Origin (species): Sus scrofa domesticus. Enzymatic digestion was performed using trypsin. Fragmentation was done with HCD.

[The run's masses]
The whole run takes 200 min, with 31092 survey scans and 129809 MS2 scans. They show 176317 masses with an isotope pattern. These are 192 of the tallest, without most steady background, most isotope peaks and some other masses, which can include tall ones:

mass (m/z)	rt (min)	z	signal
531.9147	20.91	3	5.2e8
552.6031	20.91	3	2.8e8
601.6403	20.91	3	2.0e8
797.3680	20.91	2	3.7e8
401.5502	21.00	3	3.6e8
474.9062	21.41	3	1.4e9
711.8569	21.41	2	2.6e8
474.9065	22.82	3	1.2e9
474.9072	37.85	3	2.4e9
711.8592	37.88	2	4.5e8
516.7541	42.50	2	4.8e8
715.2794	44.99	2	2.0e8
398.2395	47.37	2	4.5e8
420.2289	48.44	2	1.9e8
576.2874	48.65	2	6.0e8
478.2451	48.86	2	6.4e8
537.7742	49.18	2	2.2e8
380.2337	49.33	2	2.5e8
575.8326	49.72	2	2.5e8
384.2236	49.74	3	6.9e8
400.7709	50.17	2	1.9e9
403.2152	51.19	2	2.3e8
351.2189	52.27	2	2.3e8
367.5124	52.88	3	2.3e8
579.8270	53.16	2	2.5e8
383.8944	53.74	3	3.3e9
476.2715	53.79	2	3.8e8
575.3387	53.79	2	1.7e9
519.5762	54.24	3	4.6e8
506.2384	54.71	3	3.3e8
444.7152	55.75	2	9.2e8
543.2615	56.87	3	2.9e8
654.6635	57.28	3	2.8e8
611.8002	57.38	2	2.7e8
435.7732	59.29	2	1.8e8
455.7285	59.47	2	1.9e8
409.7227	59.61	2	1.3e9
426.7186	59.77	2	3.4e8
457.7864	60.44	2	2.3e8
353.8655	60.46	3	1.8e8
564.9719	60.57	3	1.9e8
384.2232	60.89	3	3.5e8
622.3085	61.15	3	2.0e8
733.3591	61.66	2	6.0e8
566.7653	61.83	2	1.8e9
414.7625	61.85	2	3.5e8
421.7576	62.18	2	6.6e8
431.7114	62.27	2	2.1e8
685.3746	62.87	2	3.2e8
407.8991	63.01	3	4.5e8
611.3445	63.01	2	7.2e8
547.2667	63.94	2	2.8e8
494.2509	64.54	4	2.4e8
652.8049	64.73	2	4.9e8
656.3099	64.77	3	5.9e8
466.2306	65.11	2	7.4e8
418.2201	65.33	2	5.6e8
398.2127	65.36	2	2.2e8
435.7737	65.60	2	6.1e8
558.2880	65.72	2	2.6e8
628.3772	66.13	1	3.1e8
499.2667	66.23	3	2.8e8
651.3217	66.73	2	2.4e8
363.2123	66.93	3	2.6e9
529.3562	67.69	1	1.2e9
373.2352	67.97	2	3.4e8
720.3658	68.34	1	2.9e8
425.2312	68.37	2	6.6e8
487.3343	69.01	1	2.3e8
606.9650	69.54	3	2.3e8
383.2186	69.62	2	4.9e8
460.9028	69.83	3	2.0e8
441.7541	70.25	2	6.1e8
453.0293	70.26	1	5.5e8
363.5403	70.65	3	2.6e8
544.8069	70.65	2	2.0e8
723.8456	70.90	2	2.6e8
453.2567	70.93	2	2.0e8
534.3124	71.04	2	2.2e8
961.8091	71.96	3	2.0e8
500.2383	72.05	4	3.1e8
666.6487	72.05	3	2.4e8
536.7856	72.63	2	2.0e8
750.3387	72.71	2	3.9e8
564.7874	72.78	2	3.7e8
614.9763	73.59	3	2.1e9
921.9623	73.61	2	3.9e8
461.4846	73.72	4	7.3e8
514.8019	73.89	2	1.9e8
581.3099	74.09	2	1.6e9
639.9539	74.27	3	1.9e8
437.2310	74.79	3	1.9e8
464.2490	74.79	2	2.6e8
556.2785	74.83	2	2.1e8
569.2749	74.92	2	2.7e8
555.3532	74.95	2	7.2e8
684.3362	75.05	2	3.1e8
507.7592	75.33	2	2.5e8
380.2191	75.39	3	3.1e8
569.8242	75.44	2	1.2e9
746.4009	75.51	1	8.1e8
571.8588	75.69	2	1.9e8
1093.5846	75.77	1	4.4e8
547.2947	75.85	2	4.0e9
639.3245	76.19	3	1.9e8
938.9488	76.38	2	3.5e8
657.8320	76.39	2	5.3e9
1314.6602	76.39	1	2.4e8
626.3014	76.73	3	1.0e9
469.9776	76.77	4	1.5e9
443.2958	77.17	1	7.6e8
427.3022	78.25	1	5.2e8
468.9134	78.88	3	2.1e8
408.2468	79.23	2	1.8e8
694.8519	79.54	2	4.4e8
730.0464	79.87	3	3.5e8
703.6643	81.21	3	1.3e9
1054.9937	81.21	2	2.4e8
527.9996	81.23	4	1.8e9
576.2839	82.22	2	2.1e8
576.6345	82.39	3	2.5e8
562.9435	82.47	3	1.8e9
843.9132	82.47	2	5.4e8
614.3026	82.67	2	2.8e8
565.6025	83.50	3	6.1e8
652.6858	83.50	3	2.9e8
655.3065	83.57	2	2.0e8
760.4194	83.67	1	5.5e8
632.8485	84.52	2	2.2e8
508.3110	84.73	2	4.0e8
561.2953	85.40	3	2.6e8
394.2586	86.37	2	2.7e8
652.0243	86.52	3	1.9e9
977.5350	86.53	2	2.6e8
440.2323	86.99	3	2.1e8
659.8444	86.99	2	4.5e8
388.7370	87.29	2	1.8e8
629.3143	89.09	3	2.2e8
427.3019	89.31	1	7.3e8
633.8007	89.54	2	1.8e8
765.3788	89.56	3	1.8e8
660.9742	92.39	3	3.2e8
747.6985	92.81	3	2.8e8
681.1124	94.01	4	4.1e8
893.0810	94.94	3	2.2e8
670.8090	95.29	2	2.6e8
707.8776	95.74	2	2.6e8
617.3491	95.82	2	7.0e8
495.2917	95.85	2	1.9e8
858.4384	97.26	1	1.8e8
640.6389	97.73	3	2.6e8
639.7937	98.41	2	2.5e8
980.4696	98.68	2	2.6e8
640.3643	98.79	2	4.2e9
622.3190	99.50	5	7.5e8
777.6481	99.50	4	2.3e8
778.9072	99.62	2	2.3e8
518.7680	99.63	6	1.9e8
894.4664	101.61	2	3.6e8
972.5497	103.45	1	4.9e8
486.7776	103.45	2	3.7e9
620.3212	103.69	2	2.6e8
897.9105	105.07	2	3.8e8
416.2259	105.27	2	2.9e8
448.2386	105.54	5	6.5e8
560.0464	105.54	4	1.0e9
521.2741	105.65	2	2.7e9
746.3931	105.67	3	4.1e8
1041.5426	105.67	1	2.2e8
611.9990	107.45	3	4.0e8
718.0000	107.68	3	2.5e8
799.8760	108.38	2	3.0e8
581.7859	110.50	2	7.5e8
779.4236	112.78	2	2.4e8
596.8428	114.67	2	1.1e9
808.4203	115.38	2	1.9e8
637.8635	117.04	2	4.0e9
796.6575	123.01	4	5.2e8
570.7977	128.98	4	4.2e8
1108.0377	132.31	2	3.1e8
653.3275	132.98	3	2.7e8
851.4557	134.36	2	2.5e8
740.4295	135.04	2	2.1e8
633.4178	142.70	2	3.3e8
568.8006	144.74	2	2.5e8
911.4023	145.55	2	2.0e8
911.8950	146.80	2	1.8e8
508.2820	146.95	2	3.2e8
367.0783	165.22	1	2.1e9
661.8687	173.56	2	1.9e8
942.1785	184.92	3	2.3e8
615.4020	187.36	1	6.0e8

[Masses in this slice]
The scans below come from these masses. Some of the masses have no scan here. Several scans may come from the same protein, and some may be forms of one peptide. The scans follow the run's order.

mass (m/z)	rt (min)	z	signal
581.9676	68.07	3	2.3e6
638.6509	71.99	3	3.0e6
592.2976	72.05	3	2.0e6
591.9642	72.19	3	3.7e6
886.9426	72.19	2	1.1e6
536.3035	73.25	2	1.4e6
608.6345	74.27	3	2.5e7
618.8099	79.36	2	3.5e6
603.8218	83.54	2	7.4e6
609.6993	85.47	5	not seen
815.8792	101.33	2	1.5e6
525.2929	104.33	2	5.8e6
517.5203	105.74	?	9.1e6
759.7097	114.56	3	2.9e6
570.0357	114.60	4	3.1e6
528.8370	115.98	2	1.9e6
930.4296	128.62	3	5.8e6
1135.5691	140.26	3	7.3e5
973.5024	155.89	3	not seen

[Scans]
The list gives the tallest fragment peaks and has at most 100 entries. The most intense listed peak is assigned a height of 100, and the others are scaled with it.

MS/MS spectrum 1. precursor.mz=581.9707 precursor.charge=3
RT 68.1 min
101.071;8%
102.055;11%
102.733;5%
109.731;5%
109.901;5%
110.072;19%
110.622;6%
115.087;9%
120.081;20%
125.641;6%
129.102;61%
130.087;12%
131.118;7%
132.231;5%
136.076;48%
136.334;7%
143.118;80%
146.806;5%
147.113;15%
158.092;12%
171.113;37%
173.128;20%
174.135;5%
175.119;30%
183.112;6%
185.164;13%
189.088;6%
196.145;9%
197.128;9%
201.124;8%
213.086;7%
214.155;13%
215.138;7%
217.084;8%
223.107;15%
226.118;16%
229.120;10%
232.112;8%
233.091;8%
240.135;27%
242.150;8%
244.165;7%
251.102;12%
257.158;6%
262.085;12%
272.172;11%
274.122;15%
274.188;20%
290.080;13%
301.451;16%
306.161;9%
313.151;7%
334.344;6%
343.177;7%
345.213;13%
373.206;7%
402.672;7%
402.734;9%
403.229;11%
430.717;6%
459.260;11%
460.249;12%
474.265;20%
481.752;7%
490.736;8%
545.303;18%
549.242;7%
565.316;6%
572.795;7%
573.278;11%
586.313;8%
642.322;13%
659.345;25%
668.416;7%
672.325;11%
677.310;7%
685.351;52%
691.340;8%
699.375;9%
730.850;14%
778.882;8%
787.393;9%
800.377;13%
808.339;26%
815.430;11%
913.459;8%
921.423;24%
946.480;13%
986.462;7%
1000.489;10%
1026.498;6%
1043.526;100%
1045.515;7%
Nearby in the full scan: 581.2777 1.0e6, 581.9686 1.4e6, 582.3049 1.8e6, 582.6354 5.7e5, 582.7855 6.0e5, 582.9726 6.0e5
Assignment: AVLC(cam)EKPMGVNAAEVR [90%]
What each peak is:
mz,ion
102.055,immonium E
143.118,a(2)
158.092,y(1)-NH3
171.113,b(2)
175.119,y(1)
229.120,y(4)-NH3(2+)
257.158,y(2)-NH3
274.188,y(2)
403.229,y(3)
474.265,y(4)
545.303,y(5)
586.313,y(11)(2+)
642.322,y(6)-NH3
659.345,y(6)
730.850,y(13)(2+)
778.882,y(14)-NH3(2+)
787.393,y(14)(2+)
815.430,y(8)
946.480,y(9)
1026.498,y(10)-NH3
1043.526,y(10)

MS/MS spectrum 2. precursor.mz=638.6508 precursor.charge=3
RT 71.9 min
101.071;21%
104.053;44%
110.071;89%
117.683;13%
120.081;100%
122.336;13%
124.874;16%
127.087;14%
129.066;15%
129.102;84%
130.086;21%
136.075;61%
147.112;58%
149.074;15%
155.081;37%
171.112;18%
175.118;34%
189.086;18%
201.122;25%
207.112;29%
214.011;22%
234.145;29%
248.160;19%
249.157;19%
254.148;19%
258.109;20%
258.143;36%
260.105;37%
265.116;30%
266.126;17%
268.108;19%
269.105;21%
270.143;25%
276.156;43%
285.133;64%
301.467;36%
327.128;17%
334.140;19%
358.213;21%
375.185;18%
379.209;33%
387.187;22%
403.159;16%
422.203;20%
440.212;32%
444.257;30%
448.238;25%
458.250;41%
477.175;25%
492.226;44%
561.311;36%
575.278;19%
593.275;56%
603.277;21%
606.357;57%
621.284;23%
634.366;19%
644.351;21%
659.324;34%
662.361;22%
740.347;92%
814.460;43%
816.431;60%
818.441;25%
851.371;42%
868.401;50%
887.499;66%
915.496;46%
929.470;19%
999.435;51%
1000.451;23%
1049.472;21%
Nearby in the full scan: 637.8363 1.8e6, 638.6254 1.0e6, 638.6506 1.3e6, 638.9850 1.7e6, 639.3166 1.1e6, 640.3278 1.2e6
Assignment: RKFETPGVMQFTSEEK [99%]
What each peak is:
mz,ion
101.071,immonium Q
104.053,immonium M
120.081,immonium F
129.102,y(1)-H2O
130.086,y(1)-NH3
147.112,y(1)
254.148,int PGV
258.143,y(2)-H2O
276.156,y(2)
387.187,y(3)-H2O
458.250,b(8)(2+)
492.226,y(4)
561.311,b(4)
593.275,y(5)
634.366,a(5)
644.351,b(5)-H2O
662.361,b(5)
740.347,y(6)
816.431,b(7)
851.371,y(7)-NH3
868.401,y(7)
915.496,b(8)
999.435,y(8)

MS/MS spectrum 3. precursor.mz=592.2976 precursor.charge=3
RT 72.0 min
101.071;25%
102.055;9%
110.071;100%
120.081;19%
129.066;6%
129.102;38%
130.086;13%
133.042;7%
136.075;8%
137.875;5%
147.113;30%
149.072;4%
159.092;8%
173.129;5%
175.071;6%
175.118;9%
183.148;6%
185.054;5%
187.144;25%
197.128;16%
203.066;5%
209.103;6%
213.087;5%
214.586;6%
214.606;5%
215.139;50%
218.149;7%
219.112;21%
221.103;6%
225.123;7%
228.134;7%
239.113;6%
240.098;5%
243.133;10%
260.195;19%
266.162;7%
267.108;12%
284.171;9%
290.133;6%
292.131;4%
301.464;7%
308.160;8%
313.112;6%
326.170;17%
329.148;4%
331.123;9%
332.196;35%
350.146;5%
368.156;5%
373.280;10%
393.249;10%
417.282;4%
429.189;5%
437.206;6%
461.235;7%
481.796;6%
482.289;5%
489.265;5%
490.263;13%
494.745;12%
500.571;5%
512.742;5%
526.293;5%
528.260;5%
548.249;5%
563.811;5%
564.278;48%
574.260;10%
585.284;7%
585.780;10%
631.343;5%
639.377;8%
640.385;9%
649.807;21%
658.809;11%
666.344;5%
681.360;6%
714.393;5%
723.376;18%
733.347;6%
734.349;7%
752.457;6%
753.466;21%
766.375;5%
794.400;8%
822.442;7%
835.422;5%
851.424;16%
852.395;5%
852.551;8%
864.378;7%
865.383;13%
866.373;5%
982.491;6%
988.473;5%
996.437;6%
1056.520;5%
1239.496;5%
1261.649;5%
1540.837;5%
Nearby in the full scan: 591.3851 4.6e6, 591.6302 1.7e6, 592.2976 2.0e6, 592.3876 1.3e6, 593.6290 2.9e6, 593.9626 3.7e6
Assignment: ELTLEQAHGYAVENAK at M+2 [95%]
What each peak is:
mz,ion
101.071,immonium Q
102.055,a(1)
110.071,immonium H
129.102,y(1)-H2O
130.086,y(1)-NH3
136.075,immonium Y
147.113,y(1)
215.139,a(2)
218.149,y(2)
225.123,b(2)-H2O
243.133,b(2)
326.170,b(3)-H2O
332.196,y(3)
429.189,int AHGY
461.235,y(4)
494.745,y(9)(2+)
585.284,y(11)-H2O(2+)
585.780,y(11)-NH3(2+)
631.343,y(6)
649.807,y(12)-H2O(2+)
658.809,y(12)(2+)
794.400,y(7)
851.424,y(8)
988.473,y(9)

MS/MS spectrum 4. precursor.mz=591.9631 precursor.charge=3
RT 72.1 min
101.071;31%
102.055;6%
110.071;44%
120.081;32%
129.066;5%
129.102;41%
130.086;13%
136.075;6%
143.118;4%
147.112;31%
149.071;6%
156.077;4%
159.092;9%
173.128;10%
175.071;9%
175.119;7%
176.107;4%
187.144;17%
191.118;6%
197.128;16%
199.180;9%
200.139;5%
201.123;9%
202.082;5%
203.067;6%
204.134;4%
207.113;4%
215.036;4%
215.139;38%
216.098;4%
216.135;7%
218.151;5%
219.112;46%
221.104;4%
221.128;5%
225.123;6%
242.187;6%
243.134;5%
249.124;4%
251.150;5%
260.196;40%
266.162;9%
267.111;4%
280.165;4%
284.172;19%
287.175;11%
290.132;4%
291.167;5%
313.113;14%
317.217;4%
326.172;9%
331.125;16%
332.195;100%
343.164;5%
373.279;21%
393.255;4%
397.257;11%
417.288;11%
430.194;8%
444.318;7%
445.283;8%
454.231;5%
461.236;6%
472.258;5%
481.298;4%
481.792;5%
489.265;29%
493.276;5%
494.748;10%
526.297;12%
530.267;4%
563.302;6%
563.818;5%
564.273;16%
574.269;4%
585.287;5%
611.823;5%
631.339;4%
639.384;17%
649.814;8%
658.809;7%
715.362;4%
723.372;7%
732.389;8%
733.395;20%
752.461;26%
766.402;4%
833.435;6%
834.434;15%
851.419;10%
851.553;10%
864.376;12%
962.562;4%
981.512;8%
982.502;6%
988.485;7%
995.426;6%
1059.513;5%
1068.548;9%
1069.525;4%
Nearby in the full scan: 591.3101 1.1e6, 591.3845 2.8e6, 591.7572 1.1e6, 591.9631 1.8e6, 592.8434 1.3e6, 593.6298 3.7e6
Assignment: ELTLEQAHGYAVENAK at M+1 [99%]
What each peak is:
mz,ion
101.071,immonium Q
102.055,a(1)
110.071,immonium H
129.102,y(1)-H2O
130.086,y(1)-NH3
136.075,immonium Y
147.112,y(1)
200.139,y(2)-H2O
201.123,y(2)-NH3
215.139,a(2)
218.151,y(2)
225.123,b(2)-H2O
243.134,b(2)
326.172,b(3)-H2O
332.195,y(3)
461.236,y(4)
494.748,y(9)(2+)
530.267,y(10)(2+)
585.287,y(11)-H2O(2+)
631.339,y(6)
649.814,y(12)-H2O(2+)
658.809,y(12)(2+)
715.362,y(13)(2+)
851.419,y(8)
988.485,y(9)
1059.513,y(10)

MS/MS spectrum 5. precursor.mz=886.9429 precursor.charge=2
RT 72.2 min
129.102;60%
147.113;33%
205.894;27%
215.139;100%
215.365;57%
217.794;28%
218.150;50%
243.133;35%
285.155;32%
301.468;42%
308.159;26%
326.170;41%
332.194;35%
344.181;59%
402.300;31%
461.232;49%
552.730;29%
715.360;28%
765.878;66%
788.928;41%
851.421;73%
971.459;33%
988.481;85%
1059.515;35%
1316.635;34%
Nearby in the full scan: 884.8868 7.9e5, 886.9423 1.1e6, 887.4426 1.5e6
Assignment: ELTLEQAHGYAVENAK [99%]
What each peak is:
mz,ion
129.102,y(1)-H2O
147.113,y(1)
215.139,a(2)
218.150,y(2)
243.133,b(2)
326.170,b(3)-H2O
332.194,y(3)
344.181,b(3)
461.232,y(4)
715.360,y(13)(2+)
765.878,y(14)(2+)
851.421,y(8)
971.459,y(9)-NH3
988.481,y(9)
1059.515,y(10)
1316.635,y(12)

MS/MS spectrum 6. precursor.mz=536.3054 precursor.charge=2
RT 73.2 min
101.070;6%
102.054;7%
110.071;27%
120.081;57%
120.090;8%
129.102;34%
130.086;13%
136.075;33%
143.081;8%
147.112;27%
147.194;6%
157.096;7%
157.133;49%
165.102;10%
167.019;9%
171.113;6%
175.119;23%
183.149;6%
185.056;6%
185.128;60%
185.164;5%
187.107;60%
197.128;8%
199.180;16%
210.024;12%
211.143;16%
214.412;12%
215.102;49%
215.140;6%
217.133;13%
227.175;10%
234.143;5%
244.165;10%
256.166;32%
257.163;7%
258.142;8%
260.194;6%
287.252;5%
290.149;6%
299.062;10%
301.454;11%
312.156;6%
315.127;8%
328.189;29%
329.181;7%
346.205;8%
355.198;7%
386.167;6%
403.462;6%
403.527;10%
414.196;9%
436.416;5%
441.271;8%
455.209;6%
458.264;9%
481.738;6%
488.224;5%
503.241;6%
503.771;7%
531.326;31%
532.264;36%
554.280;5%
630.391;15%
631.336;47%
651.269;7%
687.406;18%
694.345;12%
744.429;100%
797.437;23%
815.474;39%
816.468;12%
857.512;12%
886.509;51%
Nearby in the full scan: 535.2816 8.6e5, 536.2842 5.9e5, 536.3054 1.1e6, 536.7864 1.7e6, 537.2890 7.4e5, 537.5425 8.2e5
Assignment: DVILVGEQAK [99%]
What each peak is:
mz,ion
101.070,immonium Q
102.054,immonium E
129.102,y(1)-H2O
130.086,y(1)-NH3
147.112,y(1)
187.107,a(2)
215.102,b(2)
315.127,int GEQ
328.189,b(3)
329.181,y(3)-NH3
346.205,y(3)
386.167,int GEQA
414.196,int VGEQ
441.271,b(4)
532.264,y(5)
631.336,y(6)
744.429,y(7)
857.512,y(8)

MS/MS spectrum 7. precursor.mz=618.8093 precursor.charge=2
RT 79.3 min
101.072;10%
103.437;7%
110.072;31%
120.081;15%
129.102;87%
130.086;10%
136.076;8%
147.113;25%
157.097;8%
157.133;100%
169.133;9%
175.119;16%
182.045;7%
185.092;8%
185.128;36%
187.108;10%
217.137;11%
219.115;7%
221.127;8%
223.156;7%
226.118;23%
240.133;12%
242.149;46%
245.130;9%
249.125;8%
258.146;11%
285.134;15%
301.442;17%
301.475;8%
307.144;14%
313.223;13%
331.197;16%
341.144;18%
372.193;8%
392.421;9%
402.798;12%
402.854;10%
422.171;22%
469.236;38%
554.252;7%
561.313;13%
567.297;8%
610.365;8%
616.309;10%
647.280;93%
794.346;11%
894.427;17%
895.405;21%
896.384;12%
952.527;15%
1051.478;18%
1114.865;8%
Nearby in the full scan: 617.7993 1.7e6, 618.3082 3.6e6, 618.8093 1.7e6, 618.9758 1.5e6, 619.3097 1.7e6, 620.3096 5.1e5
Assignment: AIGVTFPQDKC(cam) at M+1 [99%]
What each peak is:
mz,ion
101.072,immonium Q
120.081,immonium F
157.133,a(2)
185.128,b(2)
240.133,int GVT-H2O
242.149,b(3)
258.146,int GVT
307.144,y(2)
341.144,int PQD
422.171,y(3)
469.236,int PQDK
647.280,y(5)
794.346,y(6)
895.405,y(7)
1051.478,y(9)

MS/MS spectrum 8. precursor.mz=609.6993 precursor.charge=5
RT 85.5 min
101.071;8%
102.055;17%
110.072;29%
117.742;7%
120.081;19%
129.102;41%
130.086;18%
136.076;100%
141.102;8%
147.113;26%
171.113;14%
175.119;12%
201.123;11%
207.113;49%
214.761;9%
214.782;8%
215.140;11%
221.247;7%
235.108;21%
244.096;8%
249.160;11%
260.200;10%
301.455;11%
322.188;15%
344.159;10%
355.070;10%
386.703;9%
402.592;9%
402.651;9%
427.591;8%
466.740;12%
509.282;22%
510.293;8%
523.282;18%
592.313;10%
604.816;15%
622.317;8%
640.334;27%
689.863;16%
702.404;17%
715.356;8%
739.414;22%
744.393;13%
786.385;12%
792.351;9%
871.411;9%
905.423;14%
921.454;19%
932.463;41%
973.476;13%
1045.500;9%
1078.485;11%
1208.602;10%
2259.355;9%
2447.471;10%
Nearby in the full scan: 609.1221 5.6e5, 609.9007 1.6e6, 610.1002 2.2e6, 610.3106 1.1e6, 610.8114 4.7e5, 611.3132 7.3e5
Assignment: AYGSYEELAKDPNVEVAYIGTQHPQHK [90%]
What each peak is:
mz,ion
101.071,immonium Q
102.055,immonium E
110.072,immonium H
129.102,y(1)-H2O
130.086,y(1)-NH3
136.076,immonium Y
147.113,y(1)
171.113,int VA
207.113,a(2)
235.108,b(2)
466.740,y(8)(2+)
509.282,y(4)
523.282,y(9)(2+)
604.816,y(10)(2+)
640.334,y(11)(2+)
689.863,y(12)(2+)
932.463,y(8)
1208.602,y(10)

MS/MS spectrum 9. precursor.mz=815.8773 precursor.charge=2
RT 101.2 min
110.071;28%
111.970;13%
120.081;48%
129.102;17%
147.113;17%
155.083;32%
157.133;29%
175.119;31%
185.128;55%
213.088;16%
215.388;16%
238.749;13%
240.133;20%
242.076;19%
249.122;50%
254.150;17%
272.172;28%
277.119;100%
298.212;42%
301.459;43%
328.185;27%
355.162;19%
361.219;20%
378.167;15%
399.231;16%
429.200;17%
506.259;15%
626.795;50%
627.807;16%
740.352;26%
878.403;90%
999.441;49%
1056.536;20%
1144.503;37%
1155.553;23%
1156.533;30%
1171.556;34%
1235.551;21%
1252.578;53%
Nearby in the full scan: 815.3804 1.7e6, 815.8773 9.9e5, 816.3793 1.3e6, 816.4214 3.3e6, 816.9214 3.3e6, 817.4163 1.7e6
Assignment: FETPGVMQFTSEEK at M+1 [90%]
What each peak is:
mz,ion
120.081,immonium F
129.102,y(1)-H2O
147.113,y(1)
249.122,a(2)
254.150,int PGV
277.119,b(2)
378.167,b(3)
626.795,y(11)(2+)
740.352,y(6)
999.441,y(8)
1155.553,y(10)
1235.551,y(11)-NH3
1252.578,y(11)

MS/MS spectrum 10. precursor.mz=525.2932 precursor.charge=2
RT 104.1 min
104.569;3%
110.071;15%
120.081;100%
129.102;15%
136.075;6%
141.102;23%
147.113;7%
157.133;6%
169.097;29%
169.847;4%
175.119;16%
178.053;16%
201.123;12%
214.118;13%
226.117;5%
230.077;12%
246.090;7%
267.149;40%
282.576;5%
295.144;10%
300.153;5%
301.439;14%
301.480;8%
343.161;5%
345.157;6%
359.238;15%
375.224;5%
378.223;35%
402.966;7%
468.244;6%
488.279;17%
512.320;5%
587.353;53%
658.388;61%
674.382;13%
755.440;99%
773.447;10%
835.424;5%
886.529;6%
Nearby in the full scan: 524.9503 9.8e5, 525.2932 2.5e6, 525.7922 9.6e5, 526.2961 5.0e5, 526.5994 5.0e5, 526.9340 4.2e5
Assignment: FFPAVEALR [99%]
What each peak is:
mz,ion
120.081,immonium F
141.102,int PA-CO
169.097,int PA
175.119,y(1)
267.149,a(2)
295.144,b(2)
300.153,int AVE
359.238,y(3)
378.223,y(7)(2+)
468.244,int PAVEA
488.279,y(4)
587.353,y(5)
658.388,y(6)
755.440,y(7)

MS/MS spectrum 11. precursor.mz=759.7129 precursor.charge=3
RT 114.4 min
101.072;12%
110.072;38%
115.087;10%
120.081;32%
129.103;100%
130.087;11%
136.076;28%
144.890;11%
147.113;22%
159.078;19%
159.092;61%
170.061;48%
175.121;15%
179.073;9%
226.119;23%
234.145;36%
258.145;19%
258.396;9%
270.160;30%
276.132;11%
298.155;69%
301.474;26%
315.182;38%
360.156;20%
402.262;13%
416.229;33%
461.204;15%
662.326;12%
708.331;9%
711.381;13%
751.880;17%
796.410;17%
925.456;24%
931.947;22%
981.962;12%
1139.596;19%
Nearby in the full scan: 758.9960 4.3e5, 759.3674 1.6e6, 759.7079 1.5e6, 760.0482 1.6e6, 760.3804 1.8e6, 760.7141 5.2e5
Assignment: WKTPFDPEHTIESTFQVSK [90%]
What each peak is:
mz,ion
101.072,immonium Q
110.072,immonium H
120.081,immonium F
129.103,y(1)-H2O
130.087,y(1)-NH3
147.113,y(1)
159.092,immonium W
234.145,y(2)
298.155,b(2)-NH3
315.182,b(2)
360.156,int PFD
416.229,b(3)
461.204,int TPFD
751.880,y(13)(2+)
925.456,y(8)
1139.596,y(10)

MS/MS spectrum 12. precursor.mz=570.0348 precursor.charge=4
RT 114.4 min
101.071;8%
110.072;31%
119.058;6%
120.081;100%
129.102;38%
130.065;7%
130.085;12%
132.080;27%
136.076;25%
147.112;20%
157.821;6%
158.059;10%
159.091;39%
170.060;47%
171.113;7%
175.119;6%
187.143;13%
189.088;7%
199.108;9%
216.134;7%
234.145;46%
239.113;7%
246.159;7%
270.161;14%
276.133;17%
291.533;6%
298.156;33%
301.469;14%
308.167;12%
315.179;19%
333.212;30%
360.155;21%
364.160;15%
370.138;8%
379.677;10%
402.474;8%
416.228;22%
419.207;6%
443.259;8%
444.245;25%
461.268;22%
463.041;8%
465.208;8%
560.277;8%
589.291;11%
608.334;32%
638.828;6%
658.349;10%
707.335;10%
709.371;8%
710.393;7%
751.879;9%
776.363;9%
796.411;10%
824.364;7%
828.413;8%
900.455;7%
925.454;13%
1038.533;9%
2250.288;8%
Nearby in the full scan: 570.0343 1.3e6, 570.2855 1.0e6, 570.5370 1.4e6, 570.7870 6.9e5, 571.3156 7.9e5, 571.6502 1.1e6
The same neutral mass as scan 11, in a different charge state and at about the same time. The peaks in common include scan 11's b(2), b(3), y(1), y(2), y(8) and y(13)(2+).
Assignment: WKTPFDPEHTIESTFQVSK [99%]
What each peak is:
mz,ion
101.071,immonium Q
110.072,immonium H
120.081,immonium F
129.102,y(1)-H2O
130.085,y(1)-NH3
147.112,y(1)
159.091,immonium W
171.113,int TP-CO
189.088,int ST
199.108,int TP
216.134,y(2)-H2O
234.145,y(2)
239.113,int HT
276.133,int FQ
298.156,b(2)-NH3
315.179,b(2)
333.212,y(3)
360.155,int PFD
364.160,int PEH
379.677,b(6)-NH3(2+)
416.228,b(3)
443.259,y(4)-H2O
444.245,y(4)-NH3
461.268,y(4)
465.208,int PEHT
608.334,y(5)
638.828,y(11)(2+)
707.335,int PEHTIE
709.371,y(6)
751.879,y(13)(2+)
776.363,b(13)-NH3(2+)
796.411,y(7)
925.454,y(8)
1038.533,y(9)

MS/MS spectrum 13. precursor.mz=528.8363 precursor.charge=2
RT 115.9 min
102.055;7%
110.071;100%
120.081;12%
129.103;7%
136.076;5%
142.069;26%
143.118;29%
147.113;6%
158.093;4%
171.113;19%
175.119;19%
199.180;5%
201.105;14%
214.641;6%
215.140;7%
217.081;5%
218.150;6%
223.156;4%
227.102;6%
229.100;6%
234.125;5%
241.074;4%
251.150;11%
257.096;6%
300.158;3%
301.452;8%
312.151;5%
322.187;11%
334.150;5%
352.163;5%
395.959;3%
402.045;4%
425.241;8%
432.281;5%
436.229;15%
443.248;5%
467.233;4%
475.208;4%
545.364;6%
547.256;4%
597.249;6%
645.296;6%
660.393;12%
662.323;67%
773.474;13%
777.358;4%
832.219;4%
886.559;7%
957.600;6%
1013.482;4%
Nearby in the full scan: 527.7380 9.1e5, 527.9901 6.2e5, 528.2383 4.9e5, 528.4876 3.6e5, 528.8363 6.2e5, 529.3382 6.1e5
Assignment: VALLDLTIAK [99%]
What each peak is:
mz,ion
129.103,y(1)-H2O
143.118,a(2)
147.113,y(1)
171.113,b(2)
218.150,y(2)
322.187,y(6)-NH3(2+)
432.281,y(4)
443.248,int LDLT
545.364,y(5)
660.393,y(6)
773.474,y(7)
886.559,y(8)
957.600,y(9)

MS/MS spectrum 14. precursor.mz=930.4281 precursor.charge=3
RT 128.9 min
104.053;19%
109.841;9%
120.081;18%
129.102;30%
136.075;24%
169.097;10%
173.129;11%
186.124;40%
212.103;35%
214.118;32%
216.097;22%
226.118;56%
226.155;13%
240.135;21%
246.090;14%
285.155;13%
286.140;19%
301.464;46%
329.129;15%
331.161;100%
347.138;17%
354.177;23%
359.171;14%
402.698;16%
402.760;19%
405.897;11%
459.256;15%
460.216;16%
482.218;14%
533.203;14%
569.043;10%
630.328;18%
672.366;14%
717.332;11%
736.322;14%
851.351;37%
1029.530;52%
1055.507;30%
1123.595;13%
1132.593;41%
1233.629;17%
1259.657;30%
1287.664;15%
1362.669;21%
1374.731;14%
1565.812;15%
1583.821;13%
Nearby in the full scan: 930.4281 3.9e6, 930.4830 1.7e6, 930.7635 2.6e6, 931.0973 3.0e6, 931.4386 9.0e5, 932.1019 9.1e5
Assignment: ADMNTFPNFTFEDPKFEAVEKPQS [60%]; another sequence or form [40%]
What each peak is:
mz,ion
104.053,immonium M
120.081,immonium F
216.097,y(2)-H2O
286.140,y(5)-NH3(2+)
329.129,int MNT-H2O
331.161,y(3)
347.138,int MNT
359.171,int FPN
459.256,y(4)
460.216,int NTFP
533.203,b(5)
630.328,y(11)(2+)
672.366,int PKFEAV
1055.507,y(18)(2+)
1259.657,y(11)

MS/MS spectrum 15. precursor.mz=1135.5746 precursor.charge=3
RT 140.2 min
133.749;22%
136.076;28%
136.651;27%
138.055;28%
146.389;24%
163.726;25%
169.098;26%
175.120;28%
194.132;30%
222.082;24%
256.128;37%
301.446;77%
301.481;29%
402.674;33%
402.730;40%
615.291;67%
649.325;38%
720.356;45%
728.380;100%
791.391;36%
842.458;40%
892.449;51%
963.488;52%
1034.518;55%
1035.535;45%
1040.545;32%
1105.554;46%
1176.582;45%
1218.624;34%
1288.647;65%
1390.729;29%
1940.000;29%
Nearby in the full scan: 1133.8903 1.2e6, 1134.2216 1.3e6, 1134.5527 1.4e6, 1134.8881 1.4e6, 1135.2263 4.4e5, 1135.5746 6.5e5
Assignment: SPPGPLEPSAAAAAAPAPASSTIAAAAAAATAASSTAGAR at M+3 [90%]
What each peak is:
mz,ion
175.120,y(1)
256.128,int PSA
649.325,y(7)
720.356,y(8)
791.391,y(9)
892.449,y(10)
963.488,y(11)
1034.518,y(12)
1105.554,y(13)
1176.582,y(14)
1288.647,b(15)

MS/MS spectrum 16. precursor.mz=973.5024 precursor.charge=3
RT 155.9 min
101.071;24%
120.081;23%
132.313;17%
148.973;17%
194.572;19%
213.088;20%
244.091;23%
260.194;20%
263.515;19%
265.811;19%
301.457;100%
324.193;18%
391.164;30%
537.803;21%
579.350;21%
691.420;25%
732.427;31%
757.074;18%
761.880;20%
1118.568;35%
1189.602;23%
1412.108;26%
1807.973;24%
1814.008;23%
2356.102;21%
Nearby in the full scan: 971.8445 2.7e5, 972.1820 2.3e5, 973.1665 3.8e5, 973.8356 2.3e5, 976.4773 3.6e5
Assignment: no reliable match

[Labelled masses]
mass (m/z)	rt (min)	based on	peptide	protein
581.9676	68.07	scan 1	AVLC(cam)EKPMGVNAAEVR	DHDH
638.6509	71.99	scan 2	RKFETPGVMQFTSEEK	OGDH
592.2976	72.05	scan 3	ELTLEQAHGYAVENAK at M+2	Tryptophan--tRNA ligase, cytoplasmic (A0A8D0URJ8)
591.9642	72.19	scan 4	ELTLEQAHGYAVENAK at M+1	Tryptophan--tRNA ligase, cytoplasmic (A0A8D0URJ8)
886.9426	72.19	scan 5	ELTLEQAHGYAVENAK	Tryptophan--tRNA ligase, cytoplasmic (A0A8D0URJ8)
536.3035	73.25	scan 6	DVILVGEQAK	GUCY1A2
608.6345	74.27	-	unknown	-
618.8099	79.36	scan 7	AIGVTFPQDKC(cam) at M+1	DHDH
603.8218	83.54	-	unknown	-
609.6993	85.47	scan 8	AYGSYEELAKDPNVEVAYIGTQHPQHK	DHDH
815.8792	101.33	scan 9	FETPGVMQFTSEEK at M+1	OGDH
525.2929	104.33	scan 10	FFPAVEALR	DHDH
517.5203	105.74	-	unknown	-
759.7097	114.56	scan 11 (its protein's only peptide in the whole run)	WKTPFDPEHTIESTFQVSK	Serpin domain-containing protein (A0A4X1SG15) (rests on one peptide)
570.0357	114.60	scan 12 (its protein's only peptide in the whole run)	WKTPFDPEHTIESTFQVSK	Serpin domain-containing protein (A0A4X1SG15) (rests on one peptide)
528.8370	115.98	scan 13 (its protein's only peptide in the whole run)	VALLDLTIAK	ATXN10 (rests on one peptide)
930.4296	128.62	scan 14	ADMNTFPNFTFEDPKFEAVEKPQS (uncertain)	ATP5PF, if the peptide is right
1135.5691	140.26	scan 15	SPPGPLEPSAAAAAAPAPASSTIAAAAAAATAASSTAGAR at M+3	GUCY1A2
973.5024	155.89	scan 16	unknown	-

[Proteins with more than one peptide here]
- Scans 1, 7, 8 and 10: 4 peptides of Trans-1,2-dihydrobenzene-1,2-diol dehydrogenase (DHDH, Q9TV69). These scans cover residues 54-80, 92-107, 128-136 and 325-335 of its 335 residues.
- Scans 2 and 9: 2 peptides of 2-oxoglutarate dehydrogenase complex component E1 (OGDH, A0A286ZV48). These scans cover residues 236-251 of its 980 residues.
- Scans 6 and 15: 2 peptides of Guanylate cyclase soluble subunit alpha-2 (GUCY1A2, A0A4X1V6P0). These scans cover residues 41-80 and 454-463 of its 735 residues.